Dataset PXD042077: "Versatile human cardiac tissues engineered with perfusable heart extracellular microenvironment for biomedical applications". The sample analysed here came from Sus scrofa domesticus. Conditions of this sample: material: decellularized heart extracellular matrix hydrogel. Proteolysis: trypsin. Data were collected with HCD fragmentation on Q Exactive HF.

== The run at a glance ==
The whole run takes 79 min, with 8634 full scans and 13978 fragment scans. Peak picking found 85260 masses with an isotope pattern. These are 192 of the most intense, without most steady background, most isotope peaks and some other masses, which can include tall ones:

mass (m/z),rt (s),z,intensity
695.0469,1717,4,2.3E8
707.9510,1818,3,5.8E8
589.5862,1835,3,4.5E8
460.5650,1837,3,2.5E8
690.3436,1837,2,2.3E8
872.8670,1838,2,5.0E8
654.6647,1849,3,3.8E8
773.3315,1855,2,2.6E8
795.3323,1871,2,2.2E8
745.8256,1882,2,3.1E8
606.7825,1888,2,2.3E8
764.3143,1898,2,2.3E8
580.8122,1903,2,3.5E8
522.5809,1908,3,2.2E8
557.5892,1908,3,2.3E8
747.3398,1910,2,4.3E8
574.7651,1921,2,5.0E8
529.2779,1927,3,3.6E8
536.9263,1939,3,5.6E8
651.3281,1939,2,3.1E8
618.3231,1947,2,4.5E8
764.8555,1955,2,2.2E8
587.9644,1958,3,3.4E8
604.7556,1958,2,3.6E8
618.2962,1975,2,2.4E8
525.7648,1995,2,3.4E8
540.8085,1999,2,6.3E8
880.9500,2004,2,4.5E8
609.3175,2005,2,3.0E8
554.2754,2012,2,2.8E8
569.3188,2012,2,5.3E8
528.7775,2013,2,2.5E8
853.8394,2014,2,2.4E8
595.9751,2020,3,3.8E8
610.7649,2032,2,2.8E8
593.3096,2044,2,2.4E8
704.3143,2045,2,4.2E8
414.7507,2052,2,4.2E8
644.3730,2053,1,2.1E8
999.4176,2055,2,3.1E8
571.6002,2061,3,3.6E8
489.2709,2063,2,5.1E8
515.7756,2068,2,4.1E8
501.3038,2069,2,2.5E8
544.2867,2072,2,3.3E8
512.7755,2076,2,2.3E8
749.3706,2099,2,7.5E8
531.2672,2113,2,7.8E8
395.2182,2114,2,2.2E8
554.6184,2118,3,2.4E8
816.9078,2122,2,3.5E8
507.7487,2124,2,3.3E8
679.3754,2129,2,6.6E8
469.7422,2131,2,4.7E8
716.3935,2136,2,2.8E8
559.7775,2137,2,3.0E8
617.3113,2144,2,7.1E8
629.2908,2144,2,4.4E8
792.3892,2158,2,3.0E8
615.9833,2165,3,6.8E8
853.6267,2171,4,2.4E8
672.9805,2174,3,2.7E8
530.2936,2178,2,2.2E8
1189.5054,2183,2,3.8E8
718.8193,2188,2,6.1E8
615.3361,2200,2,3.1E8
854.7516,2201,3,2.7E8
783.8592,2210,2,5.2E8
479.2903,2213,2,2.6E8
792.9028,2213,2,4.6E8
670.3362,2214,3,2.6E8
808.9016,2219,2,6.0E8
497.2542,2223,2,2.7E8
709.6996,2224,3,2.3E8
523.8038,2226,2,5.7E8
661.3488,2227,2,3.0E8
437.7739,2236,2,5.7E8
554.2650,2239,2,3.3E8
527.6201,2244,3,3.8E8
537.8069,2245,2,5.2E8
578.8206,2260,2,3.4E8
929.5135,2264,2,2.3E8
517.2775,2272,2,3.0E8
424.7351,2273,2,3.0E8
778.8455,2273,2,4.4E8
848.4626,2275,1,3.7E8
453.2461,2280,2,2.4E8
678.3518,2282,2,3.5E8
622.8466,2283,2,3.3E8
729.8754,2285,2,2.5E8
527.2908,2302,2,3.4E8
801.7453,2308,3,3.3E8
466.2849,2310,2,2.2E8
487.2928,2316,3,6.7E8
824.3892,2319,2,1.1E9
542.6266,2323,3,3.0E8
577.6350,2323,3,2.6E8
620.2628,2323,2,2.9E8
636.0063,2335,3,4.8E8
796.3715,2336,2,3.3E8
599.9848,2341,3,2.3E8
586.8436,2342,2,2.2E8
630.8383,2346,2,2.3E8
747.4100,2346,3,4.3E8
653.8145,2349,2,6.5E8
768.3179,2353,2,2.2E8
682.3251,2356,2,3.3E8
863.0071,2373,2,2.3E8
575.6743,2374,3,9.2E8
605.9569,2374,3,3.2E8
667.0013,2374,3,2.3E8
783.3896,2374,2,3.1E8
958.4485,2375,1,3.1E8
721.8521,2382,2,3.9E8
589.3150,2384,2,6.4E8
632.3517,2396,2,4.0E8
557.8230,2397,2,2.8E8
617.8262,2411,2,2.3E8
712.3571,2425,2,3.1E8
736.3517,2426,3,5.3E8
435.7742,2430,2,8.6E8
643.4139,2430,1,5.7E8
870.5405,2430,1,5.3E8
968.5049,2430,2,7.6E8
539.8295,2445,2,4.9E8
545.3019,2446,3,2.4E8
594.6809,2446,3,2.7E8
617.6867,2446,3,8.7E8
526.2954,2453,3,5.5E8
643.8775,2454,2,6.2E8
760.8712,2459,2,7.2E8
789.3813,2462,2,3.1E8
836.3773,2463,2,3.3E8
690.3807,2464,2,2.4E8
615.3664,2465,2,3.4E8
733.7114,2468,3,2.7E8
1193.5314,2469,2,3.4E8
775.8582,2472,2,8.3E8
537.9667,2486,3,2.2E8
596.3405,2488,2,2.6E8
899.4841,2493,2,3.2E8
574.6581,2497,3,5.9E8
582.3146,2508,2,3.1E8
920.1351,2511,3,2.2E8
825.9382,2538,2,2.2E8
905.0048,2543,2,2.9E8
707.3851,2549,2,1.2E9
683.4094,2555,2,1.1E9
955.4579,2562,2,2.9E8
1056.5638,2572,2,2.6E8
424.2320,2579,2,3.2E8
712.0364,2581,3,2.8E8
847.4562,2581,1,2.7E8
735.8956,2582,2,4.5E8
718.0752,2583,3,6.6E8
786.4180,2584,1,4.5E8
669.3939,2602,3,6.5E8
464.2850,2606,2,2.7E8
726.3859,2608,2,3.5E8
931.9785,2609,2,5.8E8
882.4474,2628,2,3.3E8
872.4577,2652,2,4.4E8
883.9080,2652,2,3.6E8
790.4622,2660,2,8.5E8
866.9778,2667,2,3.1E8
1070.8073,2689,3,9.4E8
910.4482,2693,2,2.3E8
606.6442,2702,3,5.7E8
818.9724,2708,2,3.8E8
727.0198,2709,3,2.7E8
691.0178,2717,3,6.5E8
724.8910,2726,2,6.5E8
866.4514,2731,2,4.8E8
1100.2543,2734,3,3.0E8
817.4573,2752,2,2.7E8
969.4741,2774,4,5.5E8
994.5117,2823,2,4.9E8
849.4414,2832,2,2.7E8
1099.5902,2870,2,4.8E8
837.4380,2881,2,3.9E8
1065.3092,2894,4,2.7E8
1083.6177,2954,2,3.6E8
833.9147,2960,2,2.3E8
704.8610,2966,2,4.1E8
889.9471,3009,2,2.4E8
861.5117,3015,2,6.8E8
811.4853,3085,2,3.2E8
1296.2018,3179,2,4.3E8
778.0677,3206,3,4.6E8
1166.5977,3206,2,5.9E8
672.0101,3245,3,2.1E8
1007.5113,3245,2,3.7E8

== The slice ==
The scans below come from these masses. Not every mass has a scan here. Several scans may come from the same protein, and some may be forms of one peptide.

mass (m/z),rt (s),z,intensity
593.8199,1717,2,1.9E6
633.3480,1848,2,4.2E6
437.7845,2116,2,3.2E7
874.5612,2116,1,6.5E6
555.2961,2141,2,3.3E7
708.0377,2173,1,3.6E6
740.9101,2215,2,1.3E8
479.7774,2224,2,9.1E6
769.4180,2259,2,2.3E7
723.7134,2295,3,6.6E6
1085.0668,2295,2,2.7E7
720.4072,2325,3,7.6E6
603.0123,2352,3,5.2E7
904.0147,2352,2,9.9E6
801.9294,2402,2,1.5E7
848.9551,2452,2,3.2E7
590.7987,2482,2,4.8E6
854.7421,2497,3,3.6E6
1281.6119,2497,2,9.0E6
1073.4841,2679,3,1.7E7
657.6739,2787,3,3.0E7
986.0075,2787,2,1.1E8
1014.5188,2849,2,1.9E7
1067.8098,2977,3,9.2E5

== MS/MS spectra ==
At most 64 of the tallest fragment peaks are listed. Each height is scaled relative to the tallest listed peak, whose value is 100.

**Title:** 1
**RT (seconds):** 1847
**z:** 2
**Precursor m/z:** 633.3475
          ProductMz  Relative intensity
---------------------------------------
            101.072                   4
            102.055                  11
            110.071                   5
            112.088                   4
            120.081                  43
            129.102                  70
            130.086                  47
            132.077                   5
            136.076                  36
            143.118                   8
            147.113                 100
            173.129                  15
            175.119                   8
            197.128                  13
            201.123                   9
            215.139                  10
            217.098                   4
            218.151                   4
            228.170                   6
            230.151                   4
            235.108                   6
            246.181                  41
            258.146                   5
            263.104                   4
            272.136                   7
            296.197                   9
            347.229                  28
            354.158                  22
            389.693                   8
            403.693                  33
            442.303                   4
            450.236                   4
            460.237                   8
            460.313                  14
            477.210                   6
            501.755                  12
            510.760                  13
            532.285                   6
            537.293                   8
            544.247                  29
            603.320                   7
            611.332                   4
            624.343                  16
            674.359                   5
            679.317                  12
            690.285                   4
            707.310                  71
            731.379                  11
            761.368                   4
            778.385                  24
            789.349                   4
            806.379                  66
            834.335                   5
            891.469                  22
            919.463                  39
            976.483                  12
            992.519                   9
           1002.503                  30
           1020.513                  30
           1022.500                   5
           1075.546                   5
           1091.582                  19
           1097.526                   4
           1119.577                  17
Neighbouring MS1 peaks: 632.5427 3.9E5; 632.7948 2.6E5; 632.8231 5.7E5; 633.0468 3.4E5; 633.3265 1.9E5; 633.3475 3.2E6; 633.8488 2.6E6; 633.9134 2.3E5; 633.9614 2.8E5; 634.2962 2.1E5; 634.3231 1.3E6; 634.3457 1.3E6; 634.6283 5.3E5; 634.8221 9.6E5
Marked peaks:
| m/z | ion |
|---|---|
| 147.11 | y1 |
| 246.18 | y2 |
| 347.23 | y3 |
| 460.31 | y4 |
| 272.14 | b2 |
| 544.25 | b5 |
| 707.31 | b6 |
| 354.16 | b6(2+) |
| 806.38 | b7 |
| 403.69 | b7(2+) |
| 919.46 | b8 |
| 460.24 | b8(2+) |
| 1020.51 | b9 |
| 510.76 | b9(2+) |
| 1119.58 | b10 |
| 129.10 | y1-H2O |
| 130.09 | y1-NH3 |
| 228.17 | y2-H2O |
| 442.30 | y4-H2O |
| 1091.58 | y10-H2O |
| 690.29 | b6-NH3 |
| 789.35 | b7-NH3 |
| 1002.50 | b9-H2O |
| 501.76 | b9-H2O(2+) |
| 679.32 | a6 |
| 778.39 | a7 |
| 891.47 | a8 |
| 992.52 | a9 |
| 624.34 | prec-H2O(2+) |
| 173.13 | int TV-CO |
| 197.13 | int LT-H2O |
| 201.12 | int TV |
| 215.14 | int LT |
| 101.07 | imm Q |
| 112.09 | imm R-NH3 |
| 136.08 | imm Y |
Peptide call: RDSGQYVLTVK (prob. 99%)

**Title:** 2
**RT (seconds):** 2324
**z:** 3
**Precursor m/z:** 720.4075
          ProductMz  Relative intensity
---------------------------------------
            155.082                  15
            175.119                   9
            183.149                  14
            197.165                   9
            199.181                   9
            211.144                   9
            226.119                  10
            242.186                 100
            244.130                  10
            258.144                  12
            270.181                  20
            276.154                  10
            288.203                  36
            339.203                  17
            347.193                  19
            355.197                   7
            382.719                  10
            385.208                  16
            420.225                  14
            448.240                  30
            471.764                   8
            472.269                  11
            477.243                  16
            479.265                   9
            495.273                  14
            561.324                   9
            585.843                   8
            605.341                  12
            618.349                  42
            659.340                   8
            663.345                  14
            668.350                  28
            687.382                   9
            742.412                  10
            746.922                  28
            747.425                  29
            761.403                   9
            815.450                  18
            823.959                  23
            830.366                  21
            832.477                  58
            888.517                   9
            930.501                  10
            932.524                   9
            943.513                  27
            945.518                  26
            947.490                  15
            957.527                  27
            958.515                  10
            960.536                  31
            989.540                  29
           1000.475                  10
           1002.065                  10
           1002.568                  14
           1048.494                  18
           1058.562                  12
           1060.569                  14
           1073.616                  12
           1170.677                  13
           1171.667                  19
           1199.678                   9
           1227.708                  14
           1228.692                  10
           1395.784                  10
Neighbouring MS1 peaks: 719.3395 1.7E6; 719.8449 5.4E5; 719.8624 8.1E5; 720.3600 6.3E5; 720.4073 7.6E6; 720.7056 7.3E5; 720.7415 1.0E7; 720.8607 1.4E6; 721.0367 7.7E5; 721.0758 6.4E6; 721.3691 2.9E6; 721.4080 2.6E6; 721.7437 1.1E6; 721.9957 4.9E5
Marked peaks:
| m/z | ion |
|---|---|
| 276.15 | y2 |
| 347.19 | y3 |
| 448.24 | y4 |
| 561.32 | y5 |
| 618.35 | y6 |
| 832.48 | y8 |
| 960.54 | y9 |
| 1073.62 | y10 |
| 1170.68 | y11 |
| 585.84 | y11(2+) |
| 1395.78 | y14 |
| 746.92 | y15(2+) |
| 823.96 | y17(2+) |
| 945.52 | y19(2+) |
| 1002.07 | y20(2+) |
| 270.18 | b2 |
| 385.21 | b3 |
| 382.72 | b7(2+) |
| 932.52 | b9 |
| 989.54 | b10 |
| 495.27 | b10(2+) |
| 1199.68 | b12 |
| 258.14 | y2-H2O |
| 815.45 | y8-NH3 |
| 943.51 | y9-NH3 |
| 471.76 | y9-H2O(2+) |
| 605.34 | y12-H2O(2+) |
| 242.19 | a2 |
| 155.08 | int PG |
| 183.15 | int PL-CO |
| 211.14 | int PL |
| 226.12 | int PAG |
| 244.13 | int DK |
| 339.20 | int PLQ |
| 420.23 | int PGPPA |
| 477.24 | int PGPPAG |
| 747.43 | y15(2+) isotope |
| 1002.57 | y20(2+) isotope |
Peptide call: [Carbamidomethyl]-VLDKPGPPAGPLQITGLTAEK (prob. 80%); other (prob. 20%)

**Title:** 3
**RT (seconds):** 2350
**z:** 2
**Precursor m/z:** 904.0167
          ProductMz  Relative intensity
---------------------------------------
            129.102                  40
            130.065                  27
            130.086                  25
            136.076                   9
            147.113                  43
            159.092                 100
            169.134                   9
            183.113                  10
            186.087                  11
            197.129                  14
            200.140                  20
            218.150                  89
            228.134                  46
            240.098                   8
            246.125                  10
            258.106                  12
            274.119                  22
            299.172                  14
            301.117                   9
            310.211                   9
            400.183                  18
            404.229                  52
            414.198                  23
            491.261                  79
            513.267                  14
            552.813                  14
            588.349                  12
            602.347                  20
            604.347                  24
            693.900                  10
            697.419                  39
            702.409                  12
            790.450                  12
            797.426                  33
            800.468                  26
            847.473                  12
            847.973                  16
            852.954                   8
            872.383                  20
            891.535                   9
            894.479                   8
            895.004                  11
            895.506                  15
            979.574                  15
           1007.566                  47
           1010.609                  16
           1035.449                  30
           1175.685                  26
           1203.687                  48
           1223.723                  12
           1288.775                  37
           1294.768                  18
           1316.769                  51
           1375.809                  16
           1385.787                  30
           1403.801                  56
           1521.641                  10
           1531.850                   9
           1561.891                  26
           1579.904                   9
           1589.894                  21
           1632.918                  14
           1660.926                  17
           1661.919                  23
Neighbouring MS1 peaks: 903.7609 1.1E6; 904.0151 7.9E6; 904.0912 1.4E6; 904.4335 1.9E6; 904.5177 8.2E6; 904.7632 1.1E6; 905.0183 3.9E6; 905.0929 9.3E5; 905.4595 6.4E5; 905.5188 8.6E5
Marked peaks:
| m/z | ion |
|---|---|
| 147.11 | y1 |
| 218.15 | y2 |
| 404.23 | y3 |
| 491.26 | y4 |
| 604.35 | y5 |
| 800.47 | y7 |
| 1010.61 | y9 |
| 1223.72 | y11 |
| 1294.77 | y12 |
| 697.42 | y13(2+) |
| 1579.90 | y15 |
| 790.45 | y15(2+) |
| 847.47 | y16(2+) |
| 228.13 | b2 |
| 299.17 | b3 |
| 414.20 | b4 |
| 513.27 | b5 |
| 797.43 | b8 |
| 894.48 | b9 |
| 1007.57 | b10 |
| 552.81 | b11(2+) |
| 1203.69 | b12 |
| 602.35 | b12(2+) |
| 1316.77 | b13 |
| 1403.80 | b14 |
| 702.41 | b14(2+) |
| 1589.89 | b15 |
| 1660.93 | b16 |
| 129.10 | y1-H2O |
| 130.09 | y1-NH3 |
| 1375.81 | y13-H2O |
| 1561.89 | y15-H2O |
| 1385.79 | b14-H2O |
| 200.14 | a2 |
| 979.57 | a10 |
| 1175.69 | a12 |
| 1288.78 | a13 |
| 1632.92 | a16 |
| 895.00 | prec-H2O(2+) |
| 895.51 | prec-NH3(2+) |
| 169.13 | int PV-CO |
| 186.09 | int NA |
| 197.13 | int PV |
| 246.13 | int SW-CO |
| 274.12 | int SW |
| 301.12 | int NAD |
| 310.21 | int LPV |
| 400.18 | int NADV |
| 159.09 | imm W |
| 847.97 | y16(2+) isotope |
| 1661.92 | b16 isotope |
Peptide call: INADVAGRPLPVISWAK (prob. 99%)

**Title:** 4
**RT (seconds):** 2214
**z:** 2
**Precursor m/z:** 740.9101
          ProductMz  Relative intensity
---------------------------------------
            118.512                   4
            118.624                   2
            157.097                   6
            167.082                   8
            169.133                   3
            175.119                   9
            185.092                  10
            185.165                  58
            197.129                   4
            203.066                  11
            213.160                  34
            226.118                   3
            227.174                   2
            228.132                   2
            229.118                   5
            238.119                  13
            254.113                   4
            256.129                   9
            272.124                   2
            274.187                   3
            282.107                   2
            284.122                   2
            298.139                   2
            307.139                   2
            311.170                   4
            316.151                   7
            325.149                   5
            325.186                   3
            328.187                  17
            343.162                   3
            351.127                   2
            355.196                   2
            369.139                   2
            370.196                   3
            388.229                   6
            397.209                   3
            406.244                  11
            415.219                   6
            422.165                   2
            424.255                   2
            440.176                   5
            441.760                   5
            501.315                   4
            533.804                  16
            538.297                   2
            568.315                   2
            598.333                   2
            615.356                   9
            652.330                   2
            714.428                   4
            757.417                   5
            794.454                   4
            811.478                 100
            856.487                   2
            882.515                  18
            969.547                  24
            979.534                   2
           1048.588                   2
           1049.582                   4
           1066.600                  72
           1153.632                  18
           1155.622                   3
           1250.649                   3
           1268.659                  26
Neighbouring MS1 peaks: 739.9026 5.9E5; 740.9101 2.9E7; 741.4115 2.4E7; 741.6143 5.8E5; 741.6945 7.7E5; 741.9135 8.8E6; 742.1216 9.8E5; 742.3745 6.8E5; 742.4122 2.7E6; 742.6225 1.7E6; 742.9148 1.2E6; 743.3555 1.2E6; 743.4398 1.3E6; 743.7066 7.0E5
Marked peaks:
| m/z | ion |
|---|---|
| 175.12 | y1 |
| 274.19 | y2 |
| 388.23 | y3 |
| 501.32 | y4 |
| 615.36 | y5 |
| 714.43 | y6 |
| 811.48 | y7 |
| 406.24 | y7(2+) |
| 882.52 | y8 |
| 441.76 | y8(2+) |
| 969.55 | y9 |
| 1066.60 | y10 |
| 533.80 | y10(2+) |
| 1153.63 | y11 |
| 1268.66 | y12 |
| 213.16 | b2 |
| 328.19 | b3 |
| 415.22 | b4 |
| 598.33 | y5-NH3 |
| 794.45 | y7-NH3 |
| 1048.59 | y10-H2O |
| 1049.58 | y10-NH3 |
| 568.32 | y11-H2O(2+) |
| 1250.65 | y12-H2O |
| 397.21 | b4-H2O |
| 652.33 | b7-H2O |
| 185.17 | a2 |
| 157.10 | int SP-CO |
| 167.08 | int SP-H2O |
| 169.13 | int PV-CO |
| 185.09 | int SP |
| 197.13 | int PV |
| 203.07 | int DS |
| 228.13 | int NL |
| 229.12 | int LD |
| 238.12 | int PSA-H2O |
| 254.11 | int SPS-H2O |
| 256.13 | int PSA |
| 272.12 | int SPS |
| 298.14 | int LDS-H2O |
| 311.17 | int PVN |
| 316.15 | int LDS |
| 343.16 | int SPSA |
| 355.20 | int SAPV |
| 424.26 | int PVNL |
| 538.30 | int PVNLN |
Peptide call: VLDSPSAPVNLNVR (prob. 99%)

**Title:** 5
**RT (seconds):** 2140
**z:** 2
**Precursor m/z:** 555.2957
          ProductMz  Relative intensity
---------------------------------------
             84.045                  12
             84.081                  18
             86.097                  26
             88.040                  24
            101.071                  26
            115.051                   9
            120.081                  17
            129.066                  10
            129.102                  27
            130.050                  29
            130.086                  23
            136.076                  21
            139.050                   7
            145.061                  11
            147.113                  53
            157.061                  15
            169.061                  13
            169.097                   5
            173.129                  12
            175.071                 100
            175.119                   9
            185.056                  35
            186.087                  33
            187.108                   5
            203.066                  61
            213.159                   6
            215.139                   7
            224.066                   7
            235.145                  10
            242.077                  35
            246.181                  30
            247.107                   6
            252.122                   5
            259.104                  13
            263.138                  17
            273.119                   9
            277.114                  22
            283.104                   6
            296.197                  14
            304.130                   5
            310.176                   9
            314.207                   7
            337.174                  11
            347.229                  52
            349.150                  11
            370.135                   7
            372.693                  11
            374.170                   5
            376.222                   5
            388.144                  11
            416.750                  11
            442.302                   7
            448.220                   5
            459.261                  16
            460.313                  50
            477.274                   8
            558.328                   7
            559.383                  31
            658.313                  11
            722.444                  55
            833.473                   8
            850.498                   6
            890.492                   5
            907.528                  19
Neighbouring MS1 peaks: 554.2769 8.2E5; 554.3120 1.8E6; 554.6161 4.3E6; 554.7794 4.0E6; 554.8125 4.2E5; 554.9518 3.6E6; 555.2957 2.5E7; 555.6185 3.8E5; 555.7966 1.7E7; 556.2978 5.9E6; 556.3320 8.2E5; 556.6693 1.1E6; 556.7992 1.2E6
Relative to scan 1, the neutral mass is about 156.10 Da lighter. Shared peaks include scan 1's y1, y2, y3 and y4. Shifted by that mass: scan 1's b5 to 388.14 (b4 here).
Marked peaks:
| m/z | ion |
|---|---|
| 147.11 | y1 |
| 246.18 | y2 |
| 347.23 | y3 |
| 460.31 | y4 |
| 559.38 | y5 |
| 722.44 | y6 |
| 850.50 | y7 |
| 907.53 | y8 |
| 203.07 | b2 |
| 388.14 | b4 |
| 129.10 | y1-H2O |
| 130.09 | y1-NH3 |
| 442.30 | y4-H2O |
| 833.47 | y7-NH3 |
| 416.75 | y7-H2O(2+) |
| 890.49 | y8-NH3 |
| 185.06 | b2-H2O |
| 242.08 | b3-H2O |
| 370.14 | b4-H2O |
| 88.04 | a1 |
| 175.07 | a2 |
| 145.06 | int SG |
| 186.09 | int GQ |
| 213.16 | int VL |
| 215.14 | int LT |
| 235.15 | int YV-CO |
| 263.14 | int YV |
| 273.12 | int SGQ |
| 296.20 | int VLT-H2O |
| 314.21 | int VLT |
| 349.15 | int GQY |
| 376.22 | int YVL |
| 448.22 | int GQYV |
| 477.27 | int YVLT |
| 84.05 | imm Q-NH3 |
| 84.08 | imm K-NH3 |
| 86.10 | imm L/I |
| 101.07 | imm Q |
| 136.08 | imm Y |
Peptide call: DSGQYVLTVK (prob. 99%)

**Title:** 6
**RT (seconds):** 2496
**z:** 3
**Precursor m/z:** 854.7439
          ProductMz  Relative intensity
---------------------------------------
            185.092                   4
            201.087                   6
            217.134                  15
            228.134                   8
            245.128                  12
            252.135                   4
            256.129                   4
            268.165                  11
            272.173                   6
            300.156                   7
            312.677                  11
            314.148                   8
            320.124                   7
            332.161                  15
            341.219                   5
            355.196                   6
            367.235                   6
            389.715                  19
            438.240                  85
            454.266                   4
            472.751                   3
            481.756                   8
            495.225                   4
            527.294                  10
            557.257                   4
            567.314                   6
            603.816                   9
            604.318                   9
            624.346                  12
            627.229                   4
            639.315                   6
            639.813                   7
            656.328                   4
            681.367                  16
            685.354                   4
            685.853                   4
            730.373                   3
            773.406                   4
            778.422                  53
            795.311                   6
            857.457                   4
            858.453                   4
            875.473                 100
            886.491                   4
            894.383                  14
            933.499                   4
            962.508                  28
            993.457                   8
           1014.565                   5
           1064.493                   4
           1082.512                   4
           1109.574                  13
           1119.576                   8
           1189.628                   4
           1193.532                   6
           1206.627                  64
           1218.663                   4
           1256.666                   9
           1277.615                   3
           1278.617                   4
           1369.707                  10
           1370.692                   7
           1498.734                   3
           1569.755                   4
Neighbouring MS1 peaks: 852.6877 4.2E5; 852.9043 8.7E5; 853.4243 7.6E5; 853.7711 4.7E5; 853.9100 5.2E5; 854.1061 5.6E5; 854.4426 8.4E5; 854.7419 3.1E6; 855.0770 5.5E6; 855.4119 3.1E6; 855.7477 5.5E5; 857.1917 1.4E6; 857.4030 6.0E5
Marked peaks:
| m/z | ion |
|---|---|
| 272.17 | y2 |
| 527.29 | y5 |
| 624.35 | y6 |
| 312.68 | y6(2+) |
| 681.37 | y7 |
| 778.42 | y8 |
| 389.72 | y8(2+) |
| 875.47 | y9 |
| 438.24 | y9(2+) |
| 962.51 | y10 |
| 481.76 | y10(2+) |
| 1109.57 | y11 |
| 1206.63 | y12 |
| 603.82 | y12(2+) |
| 685.35 | y13(2+) |
| 1498.73 | y14 |
| 627.23 | b6 |
| 795.31 | b8 |
| 894.38 | b9 |
| 993.46 | b10 |
| 1064.49 | b11 |
| 1193.53 | b12 |
| 857.46 | y9-H2O |
| 858.45 | y9-NH3 |
| 472.75 | y10-H2O(2+) |
| 320.12 | b3-H2O |
| 185.09 | int SP |
| 201.09 | int AE |
| 217.13 | int PF-CO |
| 245.13 | int PF |
| 252.14 | int PPG |
| 256.13 | int SPA |
| 268.17 | int PAV |
| 300.16 | int VAE |
| 314.15 | int PFS-H2O |
| 332.16 | int PFS |
| 341.22 | int AVVA |
| 355.20 | int SPAV |
| 367.24 | int PAVV |
| 495.23 | int YPFS |
| 567.31 | int PAVVAE |
| 604.32 | y12(2+) isotope |
| 685.85 | y13(2+) isotope |
Peptide call: SSYSDSPAVVAEYPFSPPGPPGTPR (prob. 99%)

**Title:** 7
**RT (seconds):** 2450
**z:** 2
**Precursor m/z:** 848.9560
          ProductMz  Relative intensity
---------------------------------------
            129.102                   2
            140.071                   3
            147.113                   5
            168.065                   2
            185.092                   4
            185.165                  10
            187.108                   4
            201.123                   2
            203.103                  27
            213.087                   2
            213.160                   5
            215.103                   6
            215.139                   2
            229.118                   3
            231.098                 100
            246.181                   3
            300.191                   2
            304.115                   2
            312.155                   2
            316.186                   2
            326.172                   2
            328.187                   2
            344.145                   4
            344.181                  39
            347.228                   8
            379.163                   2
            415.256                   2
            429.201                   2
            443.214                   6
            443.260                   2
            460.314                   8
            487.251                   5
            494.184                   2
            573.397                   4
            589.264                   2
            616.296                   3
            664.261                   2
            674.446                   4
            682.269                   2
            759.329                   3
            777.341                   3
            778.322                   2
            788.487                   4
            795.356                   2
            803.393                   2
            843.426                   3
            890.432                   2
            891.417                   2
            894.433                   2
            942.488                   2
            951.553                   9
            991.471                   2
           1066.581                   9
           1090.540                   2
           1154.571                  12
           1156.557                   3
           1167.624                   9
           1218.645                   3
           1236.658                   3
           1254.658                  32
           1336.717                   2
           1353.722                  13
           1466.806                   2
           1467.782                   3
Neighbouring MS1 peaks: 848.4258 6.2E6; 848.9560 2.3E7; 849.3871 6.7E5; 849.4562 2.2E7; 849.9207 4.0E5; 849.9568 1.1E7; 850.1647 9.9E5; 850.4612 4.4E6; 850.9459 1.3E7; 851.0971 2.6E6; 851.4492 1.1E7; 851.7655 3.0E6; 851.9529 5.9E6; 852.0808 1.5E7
Marked peaks:
| m/z | ion |
|---|---|
| 147.11 | y1 |
| 246.18 | y2 |
| 347.23 | y3 |
| 460.31 | y4 |
| 573.40 | y5 |
| 674.45 | y6 |
| 788.49 | y7 |
| 951.55 | y8 |
| 1066.58 | y9 |
| 1167.62 | y10 |
| 1254.66 | y11 |
| 1353.72 | y12 |
| 1466.81 | y13 |
| 231.10 | b2 |
| 344.18 | b3 |
| 129.10 | y1-H2O |
| 1236.66 | y11-H2O |
| 213.09 | b2-H2O |
| 326.17 | b3-H2O |
| 891.42 | b8-H2O |
| 203.10 | a2 |
| 316.19 | a3 |
| 185.17 | int IV-CO |
| 187.11 | int VS |
| 201.12 | int TV |
| 213.16 | int IV |
| 215.14 | int TL |
| 300.19 | int IVS |
| 304.12 | int STD |
| 379.16 | int YNT |
Peptide call: TEIVSTDYNTLLTVK (prob. 99%)

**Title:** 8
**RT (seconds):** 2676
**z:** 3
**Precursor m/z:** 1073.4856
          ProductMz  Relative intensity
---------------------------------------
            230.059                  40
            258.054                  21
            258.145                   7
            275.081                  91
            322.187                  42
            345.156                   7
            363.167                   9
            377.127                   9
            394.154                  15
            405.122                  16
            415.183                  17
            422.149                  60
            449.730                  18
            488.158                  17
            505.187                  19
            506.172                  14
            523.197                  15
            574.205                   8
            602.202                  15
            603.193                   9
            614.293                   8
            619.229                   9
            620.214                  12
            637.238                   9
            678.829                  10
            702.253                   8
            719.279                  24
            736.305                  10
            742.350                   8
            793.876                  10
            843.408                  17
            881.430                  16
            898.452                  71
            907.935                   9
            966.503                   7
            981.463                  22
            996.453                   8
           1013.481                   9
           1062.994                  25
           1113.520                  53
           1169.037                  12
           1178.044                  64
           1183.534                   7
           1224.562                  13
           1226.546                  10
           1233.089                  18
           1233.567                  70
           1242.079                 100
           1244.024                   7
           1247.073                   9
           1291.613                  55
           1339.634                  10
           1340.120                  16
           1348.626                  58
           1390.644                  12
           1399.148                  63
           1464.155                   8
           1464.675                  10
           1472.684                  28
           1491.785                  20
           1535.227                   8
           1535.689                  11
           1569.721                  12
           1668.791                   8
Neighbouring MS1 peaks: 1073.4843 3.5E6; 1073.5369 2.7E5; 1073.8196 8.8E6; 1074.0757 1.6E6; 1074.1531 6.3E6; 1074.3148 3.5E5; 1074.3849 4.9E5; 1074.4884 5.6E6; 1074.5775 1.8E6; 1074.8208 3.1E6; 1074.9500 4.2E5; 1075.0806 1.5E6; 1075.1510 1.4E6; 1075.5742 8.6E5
Marked peaks:
| m/z | ion |
|---|---|
| 322.19 | y2 |
| 614.29 | y4 |
| 898.45 | y6 |
| 449.73 | y6(2+) |
| 1013.48 | y7 |
| 678.83 | y10(2+) |
| 793.88 | y12(2+) |
| 843.41 | y13(2+) |
| 907.94 | y14(2+) |
| 981.46 | y15(2+) |
| 1062.99 | y16(2+) |
| 1113.52 | y17(2+) |
| 1178.04 | y18(2+) |
| 1242.08 | y19(2+) |
| 1291.61 | y20(2+) |
| 1348.63 | y21(2+) |
| 1399.15 | y22(2+) |
| 1472.68 | y23(2+) |
| 275.08 | b2 |
| 422.15 | b3 |
| 523.20 | b4 |
| 637.24 | b5 |
| 736.31 | b6 |
| 881.43 | y6-NH3 |
| 996.45 | y7-NH3 |
| 1226.55 | y9-NH3 |
| 1339.63 | y10-NH3 |
| 1569.72 | y12-NH3 |
| 1668.79 | y13-NH3 |
| 1169.04 | y18-H2O(2+) |
| 1233.57 | y19-NH3(2+) |
| 1340.12 | y21-NH3(2+) |
| 1390.64 | y22-NH3(2+) |
| 1464.16 | y23-NH3(2+) |
| 258.05 | b2-NH3 |
| 405.12 | b3-NH3 |
| 505.19 | b4-H2O |
| 506.17 | b4-NH3 |
| 619.23 | b5-H2O |
| 620.21 | b5-NH3 |
| 719.28 | b6-NH3 |
| 394.15 | a3 |
| 345.16 | int NFT-H2O |
| 363.17 | int NFT |
Peptide call: C[Carbamidomethyl]NFTNVQETYFEVTELTEDQRYEFR (prob. 99%)

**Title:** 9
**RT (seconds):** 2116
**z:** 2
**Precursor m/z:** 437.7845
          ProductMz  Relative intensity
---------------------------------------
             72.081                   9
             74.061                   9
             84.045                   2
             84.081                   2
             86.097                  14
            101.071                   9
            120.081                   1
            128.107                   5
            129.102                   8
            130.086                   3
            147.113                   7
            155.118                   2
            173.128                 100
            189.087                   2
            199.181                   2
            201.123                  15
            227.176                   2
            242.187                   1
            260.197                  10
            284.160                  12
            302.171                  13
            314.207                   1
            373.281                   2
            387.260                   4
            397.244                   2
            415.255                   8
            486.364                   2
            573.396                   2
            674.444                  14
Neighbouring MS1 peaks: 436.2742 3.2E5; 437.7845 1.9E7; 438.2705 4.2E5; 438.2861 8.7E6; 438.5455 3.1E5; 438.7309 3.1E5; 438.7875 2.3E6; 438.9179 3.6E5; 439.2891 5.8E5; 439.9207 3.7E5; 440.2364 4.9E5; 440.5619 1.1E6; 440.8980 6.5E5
Marked peaks:
| m/z | ion |
|---|---|
| 147.11 | y1 |
| 260.20 | y2 |
| 373.28 | y3 |
| 486.36 | y4 |
| 573.40 | y5 |
| 674.44 | y6 |
| 387.26 | y7(2+) |
| 201.12 | b2 |
| 302.17 | b3 |
| 129.10 | y1-H2O |
| 130.09 | y1-NH3 |
| 242.19 | y2-H2O |
| 284.16 | b3-H2O |
| 74.06 | a1 |
| 173.13 | a2 |
| 189.09 | int TS |
| 199.18 | int LI-CO |
| 227.18 | int LI |
| 314.21 | int SLI |
| 415.26 | int TSLI |
| 72.08 | imm V |
| 84.08 | imm K-NH3 |
| 86.10 | imm L/I |
Peptide call: TVTSLIIK (prob. 99%)

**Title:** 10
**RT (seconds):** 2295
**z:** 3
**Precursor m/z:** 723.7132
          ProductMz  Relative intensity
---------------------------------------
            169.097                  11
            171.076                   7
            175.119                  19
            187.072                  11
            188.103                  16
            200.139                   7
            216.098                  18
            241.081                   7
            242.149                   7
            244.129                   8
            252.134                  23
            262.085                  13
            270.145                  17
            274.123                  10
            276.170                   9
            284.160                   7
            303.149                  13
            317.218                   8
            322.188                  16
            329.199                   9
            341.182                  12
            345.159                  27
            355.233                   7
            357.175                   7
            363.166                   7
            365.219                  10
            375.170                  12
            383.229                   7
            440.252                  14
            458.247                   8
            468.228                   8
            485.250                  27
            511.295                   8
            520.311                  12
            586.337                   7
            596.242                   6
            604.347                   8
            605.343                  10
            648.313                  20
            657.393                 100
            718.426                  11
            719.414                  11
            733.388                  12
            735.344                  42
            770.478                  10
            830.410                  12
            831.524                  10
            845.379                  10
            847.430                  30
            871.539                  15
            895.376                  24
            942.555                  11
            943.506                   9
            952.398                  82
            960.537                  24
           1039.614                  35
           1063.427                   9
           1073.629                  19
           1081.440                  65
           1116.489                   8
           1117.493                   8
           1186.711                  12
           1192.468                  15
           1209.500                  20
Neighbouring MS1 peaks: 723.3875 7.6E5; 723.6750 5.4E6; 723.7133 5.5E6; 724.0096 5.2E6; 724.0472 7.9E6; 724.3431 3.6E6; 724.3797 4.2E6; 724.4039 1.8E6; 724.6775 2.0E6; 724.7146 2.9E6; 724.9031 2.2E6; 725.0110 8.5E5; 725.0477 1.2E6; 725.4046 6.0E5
Marked peaks:
| m/z | ion |
|---|---|
| 317.22 | y3 |
| 657.39 | y7 |
| 329.20 | y7(2+) |
| 770.48 | y8 |
| 942.56 | y10 |
| 1039.61 | y11 |
| 520.31 | y11(2+) |
| 274.12 | b2 |
| 345.16 | b3 |
| 458.25 | b4 |
| 845.38 | b8 |
| 200.14 | y2-H2O |
| 604.35 | y13-H2O(2+) |
| 847.43 | y18-H2O(2+) |
| 244.13 | int GSV |
| 252.13 | int PAT-H2O |
| 270.15 | int PAT |
| 341.18 | int PGSV |
| 383.23 | int PATI |
| 440.25 | int PGSVV |
Peptide call: IC[Carbamidomethyl]AINSEGVGEPATIPGSVVAK (prob. 90%)
Likely also present: NTFKIENLQEGC[Carbamidomethyl]SYYFR/3 at m/z 723.68, with y1 175.12, b2 216.10, y2 322.19, b3 363.17, y3 485.25, y4 648.31, b6 733.39, y5 735.34, y6 895.38, y7 952.40, y8 1081.44, y9 1209.50

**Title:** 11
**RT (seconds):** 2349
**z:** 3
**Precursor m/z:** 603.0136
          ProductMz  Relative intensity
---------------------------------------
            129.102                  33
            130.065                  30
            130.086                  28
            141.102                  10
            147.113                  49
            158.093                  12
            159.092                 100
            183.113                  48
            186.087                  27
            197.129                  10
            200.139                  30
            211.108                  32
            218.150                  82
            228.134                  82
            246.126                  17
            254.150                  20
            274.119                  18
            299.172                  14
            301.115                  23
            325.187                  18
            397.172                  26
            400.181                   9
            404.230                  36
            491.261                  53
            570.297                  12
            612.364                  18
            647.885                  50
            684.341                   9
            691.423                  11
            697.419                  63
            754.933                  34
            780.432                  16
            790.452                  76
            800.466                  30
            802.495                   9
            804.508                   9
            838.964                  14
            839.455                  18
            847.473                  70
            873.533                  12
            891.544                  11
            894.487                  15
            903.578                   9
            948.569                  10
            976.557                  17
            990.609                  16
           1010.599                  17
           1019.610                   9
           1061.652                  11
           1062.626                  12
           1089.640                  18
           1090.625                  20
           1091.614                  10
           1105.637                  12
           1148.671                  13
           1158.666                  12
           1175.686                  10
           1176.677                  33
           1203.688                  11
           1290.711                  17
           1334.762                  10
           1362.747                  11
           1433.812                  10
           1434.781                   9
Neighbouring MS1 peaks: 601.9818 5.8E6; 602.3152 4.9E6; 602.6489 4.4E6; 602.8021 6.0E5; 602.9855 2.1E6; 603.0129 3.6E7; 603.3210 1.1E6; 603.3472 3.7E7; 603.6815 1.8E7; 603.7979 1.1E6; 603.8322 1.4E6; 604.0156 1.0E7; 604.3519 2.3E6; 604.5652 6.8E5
The same neutral mass as scan 3, at another charge and at about the same time. Shared peaks include that scan's y2, y3, y4, y7, y9, y13(2+), y15(2+) and y16(2+).
Marked peaks:
| m/z | ion |
|---|---|
| 147.11 | y1 |
| 218.15 | y2 |
| 404.23 | y3 |
| 491.26 | y4 |
| 800.47 | y7 |
| 1010.60 | y9 |
| 612.36 | y11(2+) |
| 647.89 | y12(2+) |
| 697.42 | y13(2+) |
| 754.93 | y14(2+) |
| 790.45 | y15(2+) |
| 847.47 | y16(2+) |
| 228.13 | b2 |
| 299.17 | b3 |
| 894.49 | b9 |
| 1203.69 | b12 |
| 129.10 | y1-H2O |
| 130.09 | y1-NH3 |
| 838.96 | y16-NH3(2+) |
| 211.11 | b2-NH3 |
| 397.17 | b4-NH3 |
| 200.14 | a2 |
| 1175.69 | a12 |
| 158.09 | int NA-CO |
| 186.09 | int NA |
| 197.13 | int PV |
| 246.13 | int SW-CO |
| 274.12 | int SW |
| 301.12 | int NAD |
| 400.18 | int NADV |
| 159.09 | imm W |
Peptide call: INADVAGRPLPVISWAK (prob. 99%)

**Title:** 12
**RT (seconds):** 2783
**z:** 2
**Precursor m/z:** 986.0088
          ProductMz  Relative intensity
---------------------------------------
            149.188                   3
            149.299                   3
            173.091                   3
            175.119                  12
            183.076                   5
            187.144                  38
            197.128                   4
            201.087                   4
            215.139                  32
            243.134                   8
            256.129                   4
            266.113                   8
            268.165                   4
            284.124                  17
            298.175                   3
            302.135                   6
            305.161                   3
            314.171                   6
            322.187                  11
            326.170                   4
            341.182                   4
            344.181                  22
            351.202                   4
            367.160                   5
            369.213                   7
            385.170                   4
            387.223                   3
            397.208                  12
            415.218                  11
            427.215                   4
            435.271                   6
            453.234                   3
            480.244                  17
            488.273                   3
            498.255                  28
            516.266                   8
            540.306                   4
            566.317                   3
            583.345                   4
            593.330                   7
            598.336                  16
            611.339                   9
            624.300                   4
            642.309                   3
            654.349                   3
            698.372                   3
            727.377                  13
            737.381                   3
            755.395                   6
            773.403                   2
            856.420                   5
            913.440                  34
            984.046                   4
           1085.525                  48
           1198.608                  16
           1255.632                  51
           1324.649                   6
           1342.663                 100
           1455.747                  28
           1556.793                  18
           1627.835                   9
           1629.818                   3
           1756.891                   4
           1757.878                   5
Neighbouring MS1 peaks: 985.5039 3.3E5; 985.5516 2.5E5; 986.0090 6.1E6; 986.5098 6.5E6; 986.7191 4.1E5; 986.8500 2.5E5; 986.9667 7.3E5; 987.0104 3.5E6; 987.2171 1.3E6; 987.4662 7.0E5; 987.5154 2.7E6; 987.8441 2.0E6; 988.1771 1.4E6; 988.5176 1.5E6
Marked peaks:
| m/z | ion |
|---|---|
| 175.12 | y1 |
| 322.19 | y2 |
| 435.27 | y3 |
| 598.34 | y4 |
| 727.38 | y5 |
| 856.42 | y6 |
| 913.44 | y7 |
| 1085.53 | y9 |
| 1198.61 | y10 |
| 1255.63 | y11 |
| 1342.66 | y12 |
| 1455.75 | y13 |
| 1556.79 | y14 |
| 1627.84 | y15 |
| 215.14 | b2 |
| 344.18 | b3 |
| 415.22 | b4 |
| 516.27 | b5 |
| 773.40 | b8 |
| 305.16 | y2-NH3 |
| 1324.65 | y12-H2O |
| 197.13 | b2-H2O |
| 326.17 | b3-H2O |
| 397.21 | b4-H2O |
| 498.26 | b5-H2O |
| 611.34 | b6-H2O |
| 698.37 | b7-H2O |
| 755.40 | b8-H2O |
| 187.14 | a2 |
| 387.22 | a4 |
| 488.27 | a5 |
| 173.09 | int AT |
| 183.08 | int EA-H2O |
| 201.09 | int EA |
| 243.13 | int LE |
| 284.12 | int EAT-H2O |
| 302.14 | int EAT |
| 314.17 | int LEA |
Peptide call: TLEATISGLTAGEEYIFR (prob. 99%)

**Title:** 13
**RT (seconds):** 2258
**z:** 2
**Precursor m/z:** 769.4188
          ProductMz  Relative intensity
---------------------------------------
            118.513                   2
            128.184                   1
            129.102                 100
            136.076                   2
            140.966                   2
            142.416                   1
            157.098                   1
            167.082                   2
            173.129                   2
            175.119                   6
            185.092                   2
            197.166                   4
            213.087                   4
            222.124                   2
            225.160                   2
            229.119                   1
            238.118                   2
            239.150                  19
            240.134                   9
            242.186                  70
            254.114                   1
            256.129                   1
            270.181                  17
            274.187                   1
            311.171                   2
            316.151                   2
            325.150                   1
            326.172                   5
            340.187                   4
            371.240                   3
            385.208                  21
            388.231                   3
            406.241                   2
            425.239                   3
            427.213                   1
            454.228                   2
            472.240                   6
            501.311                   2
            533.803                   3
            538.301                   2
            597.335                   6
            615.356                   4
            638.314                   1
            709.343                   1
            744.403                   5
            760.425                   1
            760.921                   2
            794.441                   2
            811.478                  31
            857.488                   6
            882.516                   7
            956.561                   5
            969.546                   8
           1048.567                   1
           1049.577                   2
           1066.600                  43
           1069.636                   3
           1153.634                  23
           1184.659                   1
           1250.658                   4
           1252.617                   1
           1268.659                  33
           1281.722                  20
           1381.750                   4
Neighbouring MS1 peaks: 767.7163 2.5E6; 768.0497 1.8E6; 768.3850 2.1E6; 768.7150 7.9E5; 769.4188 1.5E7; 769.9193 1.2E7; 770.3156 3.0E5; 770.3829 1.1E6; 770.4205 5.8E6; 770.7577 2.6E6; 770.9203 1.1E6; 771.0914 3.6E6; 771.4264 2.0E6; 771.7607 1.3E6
Compared with scan 4, this peptide measures about 57.02 Da heavier. The peaks in common include that scan's y7, y7(2+), y8, y9, y10, y10(2+), y11 and y12. Shifted by that mass: scan 4's b2 to 270.18, b3 to 385.21, b4 to 472.24.
Marked peaks:
| m/z | ion |
|---|---|
| 175.12 | y1 |
| 274.19 | y2 |
| 388.23 | y3 |
| 501.31 | y4 |
| 615.36 | y5 |
| 811.48 | y7 |
| 406.24 | y7(2+) |
| 882.52 | y8 |
| 969.55 | y9 |
| 1066.60 | y10 |
| 533.80 | y10(2+) |
| 1153.63 | y11 |
| 1268.66 | y12 |
| 1381.75 | y13 |
| 157.10 | b1 |
| 270.18 | b2 |
| 385.21 | b3 |
| 472.24 | b4 |
| 1049.58 | y10-NH3 |
| 1250.66 | y12-H2O |
| 454.23 | b4-H2O |
| 638.31 | b6-H2O |
| 129.10 | a1 |
| 242.19 | a2 |
| 167.08 | int SP-H2O |
| 185.09 | int SP |
| 229.12 | int LD |
| 238.12 | int PSA-H2O |
| 256.13 | int PSA |
| 311.17 | int PVN |
| 316.15 | int LDS |
| 538.30 | int PVNLN |
Peptide call: [Carbamidomethyl]-VLDSPSAPVNLNVR (prob. 85%); other (prob. 15%)

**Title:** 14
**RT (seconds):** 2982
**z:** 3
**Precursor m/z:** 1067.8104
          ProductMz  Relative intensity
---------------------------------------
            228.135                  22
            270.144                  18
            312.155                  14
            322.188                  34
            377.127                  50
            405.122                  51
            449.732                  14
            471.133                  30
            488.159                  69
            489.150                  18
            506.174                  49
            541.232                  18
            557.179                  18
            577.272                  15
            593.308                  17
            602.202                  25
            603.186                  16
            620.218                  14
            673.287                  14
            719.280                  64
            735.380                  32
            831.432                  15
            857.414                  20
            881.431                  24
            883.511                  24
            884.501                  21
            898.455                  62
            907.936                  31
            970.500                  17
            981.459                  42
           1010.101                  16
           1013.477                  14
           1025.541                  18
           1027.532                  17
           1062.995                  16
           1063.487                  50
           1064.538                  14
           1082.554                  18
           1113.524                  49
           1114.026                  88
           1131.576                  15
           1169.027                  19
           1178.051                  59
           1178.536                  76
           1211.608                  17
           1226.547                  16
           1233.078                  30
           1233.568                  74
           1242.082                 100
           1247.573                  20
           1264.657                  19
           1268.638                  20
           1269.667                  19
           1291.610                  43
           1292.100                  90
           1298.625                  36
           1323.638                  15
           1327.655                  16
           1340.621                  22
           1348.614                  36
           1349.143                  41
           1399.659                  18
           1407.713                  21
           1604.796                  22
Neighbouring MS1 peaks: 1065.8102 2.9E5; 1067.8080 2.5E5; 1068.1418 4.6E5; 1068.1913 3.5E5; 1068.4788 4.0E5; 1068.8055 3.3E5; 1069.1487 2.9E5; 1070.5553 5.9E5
Relative to scan 8, this peptide measures about 17.03 Da lighter. Shared peaks include scan 8's y14(2+), y15(2+), y16(2+), y17(2+), y18(2+), y19(2+), y20(2+) and y21(2+). Shifted by that mass: scan 8's b3 to 405.12, b4 to 506.17, b5 to 620.22, b6 to 719.28.
Marked peaks:
| m/z | ion |
|---|---|
| 322.19 | y2 |
| 898.46 | y6 |
| 449.73 | y6(2+) |
| 1013.48 | y7 |
| 907.94 | y14(2+) |
| 981.46 | y15(2+) |
| 1063.00 | y16(2+) |
| 1113.52 | y17(2+) |
| 1178.05 | y18(2+) |
| 1242.08 | y19(2+) |
| 1291.61 | y20(2+) |
| 1348.61 | y21(2+) |
| 405.12 | b3 |
| 506.17 | b4 |
| 620.22 | b5 |
| 719.28 | b6 |
| 881.43 | y6-NH3 |
| 1226.55 | y9-NH3 |
| 1169.03 | y18-H2O(2+) |
| 1233.08 | y19-H2O(2+) |
| 1233.57 | y19-NH3(2+) |
| 488.16 | b4-H2O |
| 489.15 | b4-NH3 |
| 602.20 | b5-H2O |
| 603.19 | b5-NH3 |
| 377.13 | a3 |
| 228.14 | int VQ |
| 541.23 | int ETYF |
| 577.27 | int QRYE |
| 1114.03 | y17(2+) isotope |
Peptide call: C[Carbamidomethyl]N[Ammonia-loss]FTNVQETYFEVTELTEDQRYEFR (prob. 75%); other (prob. 25%)

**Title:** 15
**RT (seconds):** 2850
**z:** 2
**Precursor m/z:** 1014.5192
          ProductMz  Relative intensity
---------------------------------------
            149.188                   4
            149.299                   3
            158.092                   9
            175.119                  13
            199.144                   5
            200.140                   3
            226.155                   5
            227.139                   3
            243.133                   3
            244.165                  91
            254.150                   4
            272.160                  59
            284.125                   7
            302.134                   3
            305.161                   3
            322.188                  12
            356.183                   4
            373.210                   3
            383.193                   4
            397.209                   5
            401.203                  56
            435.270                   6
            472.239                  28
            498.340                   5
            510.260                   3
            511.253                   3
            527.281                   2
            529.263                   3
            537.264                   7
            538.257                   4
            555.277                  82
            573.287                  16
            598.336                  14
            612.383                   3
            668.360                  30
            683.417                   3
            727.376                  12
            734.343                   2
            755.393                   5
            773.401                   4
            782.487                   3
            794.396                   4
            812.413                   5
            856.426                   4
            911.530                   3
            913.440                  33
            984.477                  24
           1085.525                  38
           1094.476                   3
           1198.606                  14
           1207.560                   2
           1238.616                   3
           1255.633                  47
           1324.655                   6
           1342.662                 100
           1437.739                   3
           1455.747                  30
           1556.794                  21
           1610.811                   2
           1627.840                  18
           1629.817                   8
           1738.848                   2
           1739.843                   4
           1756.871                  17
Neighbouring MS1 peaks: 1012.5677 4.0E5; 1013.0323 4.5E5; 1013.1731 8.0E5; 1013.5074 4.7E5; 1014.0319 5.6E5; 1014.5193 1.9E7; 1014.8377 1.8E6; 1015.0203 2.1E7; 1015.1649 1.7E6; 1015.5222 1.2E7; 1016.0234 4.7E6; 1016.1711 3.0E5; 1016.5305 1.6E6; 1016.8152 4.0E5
Against scan 12, this peptide measures about 57.02 Da heavier. Shared peaks include that scan's y7, y9, y10, y11, y12, y13, y14 and y15. Moved by the same mass: scan 12's b2 to 272.16, b3 to 401.20, b4 to 472.24, b5 to 573.29.
Marked peaks:
| m/z | ion |
|---|---|
| 175.12 | y1 |
| 322.19 | y2 |
| 435.27 | y3 |
| 598.34 | y4 |
| 727.38 | y5 |
| 856.43 | y6 |
| 913.44 | y7 |
| 984.48 | y8 |
| 1085.53 | y9 |
| 1198.61 | y10 |
| 1255.63 | y11 |
| 1342.66 | y12 |
| 1455.75 | y13 |
| 1556.79 | y14 |
| 1627.84 | y15 |
| 1756.87 | y16 |
| 272.16 | b2 |
| 401.20 | b3 |
| 472.24 | b4 |
| 573.29 | b5 |
| 773.40 | b7 |
| 158.09 | y1-NH3 |
| 305.16 | y2-NH3 |
| 1324.66 | y12-H2O |
| 1437.74 | y13-H2O |
| 1610.81 | y15-NH3 |
| 1738.85 | y16-H2O |
| 1739.84 | y16-NH3 |
| 254.15 | b2-H2O |
| 383.19 | b3-H2O |
| 555.28 | b5-H2O |
| 668.36 | b6-H2O |
| 755.39 | b7-H2O |
| 812.41 | b8-H2O |
| 244.17 | a2 |
| 373.21 | a3 |
| 243.13 | int LE |
| 284.13 | int EAT-H2O |
| 302.13 | int EAT |
Peptide call: [Carbamidomethyl]-TLEATISGLTAGEEYIFR (prob. 55%); other (prob. 45%)

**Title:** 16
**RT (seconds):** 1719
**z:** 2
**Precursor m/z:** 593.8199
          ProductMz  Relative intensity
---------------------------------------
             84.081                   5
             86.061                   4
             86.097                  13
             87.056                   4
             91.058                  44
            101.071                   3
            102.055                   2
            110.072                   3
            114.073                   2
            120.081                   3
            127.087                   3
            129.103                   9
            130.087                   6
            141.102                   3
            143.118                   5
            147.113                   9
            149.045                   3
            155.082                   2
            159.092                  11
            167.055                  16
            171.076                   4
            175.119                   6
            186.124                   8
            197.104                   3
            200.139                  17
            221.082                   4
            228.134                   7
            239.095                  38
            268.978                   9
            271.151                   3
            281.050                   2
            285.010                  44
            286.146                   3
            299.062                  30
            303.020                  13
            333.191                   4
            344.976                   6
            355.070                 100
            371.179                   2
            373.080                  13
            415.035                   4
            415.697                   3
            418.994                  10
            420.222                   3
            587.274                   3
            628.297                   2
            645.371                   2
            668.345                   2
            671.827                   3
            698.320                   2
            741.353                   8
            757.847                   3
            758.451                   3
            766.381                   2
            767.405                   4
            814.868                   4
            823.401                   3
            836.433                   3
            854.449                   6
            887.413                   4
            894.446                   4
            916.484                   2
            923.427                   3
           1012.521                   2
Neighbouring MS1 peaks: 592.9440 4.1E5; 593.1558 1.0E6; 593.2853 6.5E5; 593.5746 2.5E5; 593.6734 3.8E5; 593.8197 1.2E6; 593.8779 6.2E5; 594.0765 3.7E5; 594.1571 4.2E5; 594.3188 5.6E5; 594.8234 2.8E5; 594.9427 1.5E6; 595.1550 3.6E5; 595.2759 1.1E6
Marked peaks:
| m/z | ion |
|---|---|
| 147.11 | y1 |
| 333.19 | y2 |
| 420.22 | y3 |
| 916.48 | y8 |
| 271.15 | b2 |
| 668.35 | b6 |
| 767.41 | b7 |
| 854.45 | b8 |
| 129.10 | y1-H2O |
| 130.09 | y1-NH3 |
| 836.43 | b8-H2O |
| 87.06 | a1 |
| 84.08 | imm K-NH3 |
| 101.07 | imm Q |
| 159.09 | imm W |
Peptide call: [Carbamidomethyl]-GRPQATVSWK (prob. 30%); other (prob. 70%)

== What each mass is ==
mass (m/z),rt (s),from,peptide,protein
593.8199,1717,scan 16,[Carbamidomethyl]-GRPQATVSWK (only a guess),"Titin (A0A8D0P1X1), if the peptide is right"
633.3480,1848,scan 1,RDSGQYVLTVK,Titin (A0A8D0P1X1)
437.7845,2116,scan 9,TVTSLIIK,Titin (A0A8D0P1X1)
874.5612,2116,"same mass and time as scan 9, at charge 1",TVTSLIIK,Titin (A0A8D0P1X1)
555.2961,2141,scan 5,DSGQYVLTVK,Titin (A0A8D0P1X1)
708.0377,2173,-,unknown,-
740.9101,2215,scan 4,VLDSPSAPVNLNVR,Titin (A0A8D0P1X1)
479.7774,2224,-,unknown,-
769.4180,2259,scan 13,[Carbamidomethyl]-VLDSPSAPVNLNVR,Titin (A0A8D0P1X1)
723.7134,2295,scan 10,IC[Carbamidomethyl]AINSEGVGEPATIPGSVVAK,Titin (A0A8D0P1X1)
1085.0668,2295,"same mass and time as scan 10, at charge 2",IC[Carbamidomethyl]AINSEGVGEPATIPGSVVAK,Titin (A0A8D0P1X1)
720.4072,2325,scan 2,[Carbamidomethyl]-VLDKPGPPAGPLQITGLTAEK (uncertain),"Titin (A0A8D0P1X1), if the peptide is right"
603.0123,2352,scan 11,INADVAGRPLPVISWAK,Titin (A0A8D0P1X1)
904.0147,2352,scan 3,INADVAGRPLPVISWAK,Titin (A0A8D0P1X1)
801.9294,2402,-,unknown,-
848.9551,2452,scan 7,TEIVSTDYNTLLTVK,Titin (A0A8D0P1X1)
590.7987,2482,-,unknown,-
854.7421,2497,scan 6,SSYSDSPAVVAEYPFSPPGPPGTPR,Titin (A0A8D0P1X1)
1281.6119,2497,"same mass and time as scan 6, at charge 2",SSYSDSPAVVAEYPFSPPGPPGTPR,Titin (A0A8D0P1X1)
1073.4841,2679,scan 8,C[Carbamidomethyl]NFTNVQETYFEVTELTEDQRYEFR,Titin (A0A8D0P1X1)
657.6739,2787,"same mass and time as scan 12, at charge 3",TLEATISGLTAGEEYIFR,Titin (A0A8D0P1X1)
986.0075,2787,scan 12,TLEATISGLTAGEEYIFR,Titin (A0A8D0P1X1)
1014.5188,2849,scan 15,[Carbamidomethyl]-TLEATISGLTAGEEYIFR (uncertain),"Titin (A0A8D0P1X1), if the peptide is right"
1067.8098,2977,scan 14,C[Carbamidomethyl]N[Ammonia-loss]FTNVQETYFEVTELTEDQRYEFR (uncertain),"Titin (A0A8D0P1X1), if the peptide is right"

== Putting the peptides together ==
- Scans 1, 3, 4, 5, 6, 7, 8, 9, 10, 11, 12 and 13: 10 peptides of Titin (A0A8D0P1X1). These scans cover residues 18686-18707, 18803-18816, 18958-18975, 19056-19063, 19178-19202, 19342-19366, 19417-19433, 19444-19458 and 19463-19473 of its 27034 residues. Scans 2, 14, 15 and 16 may belong here too.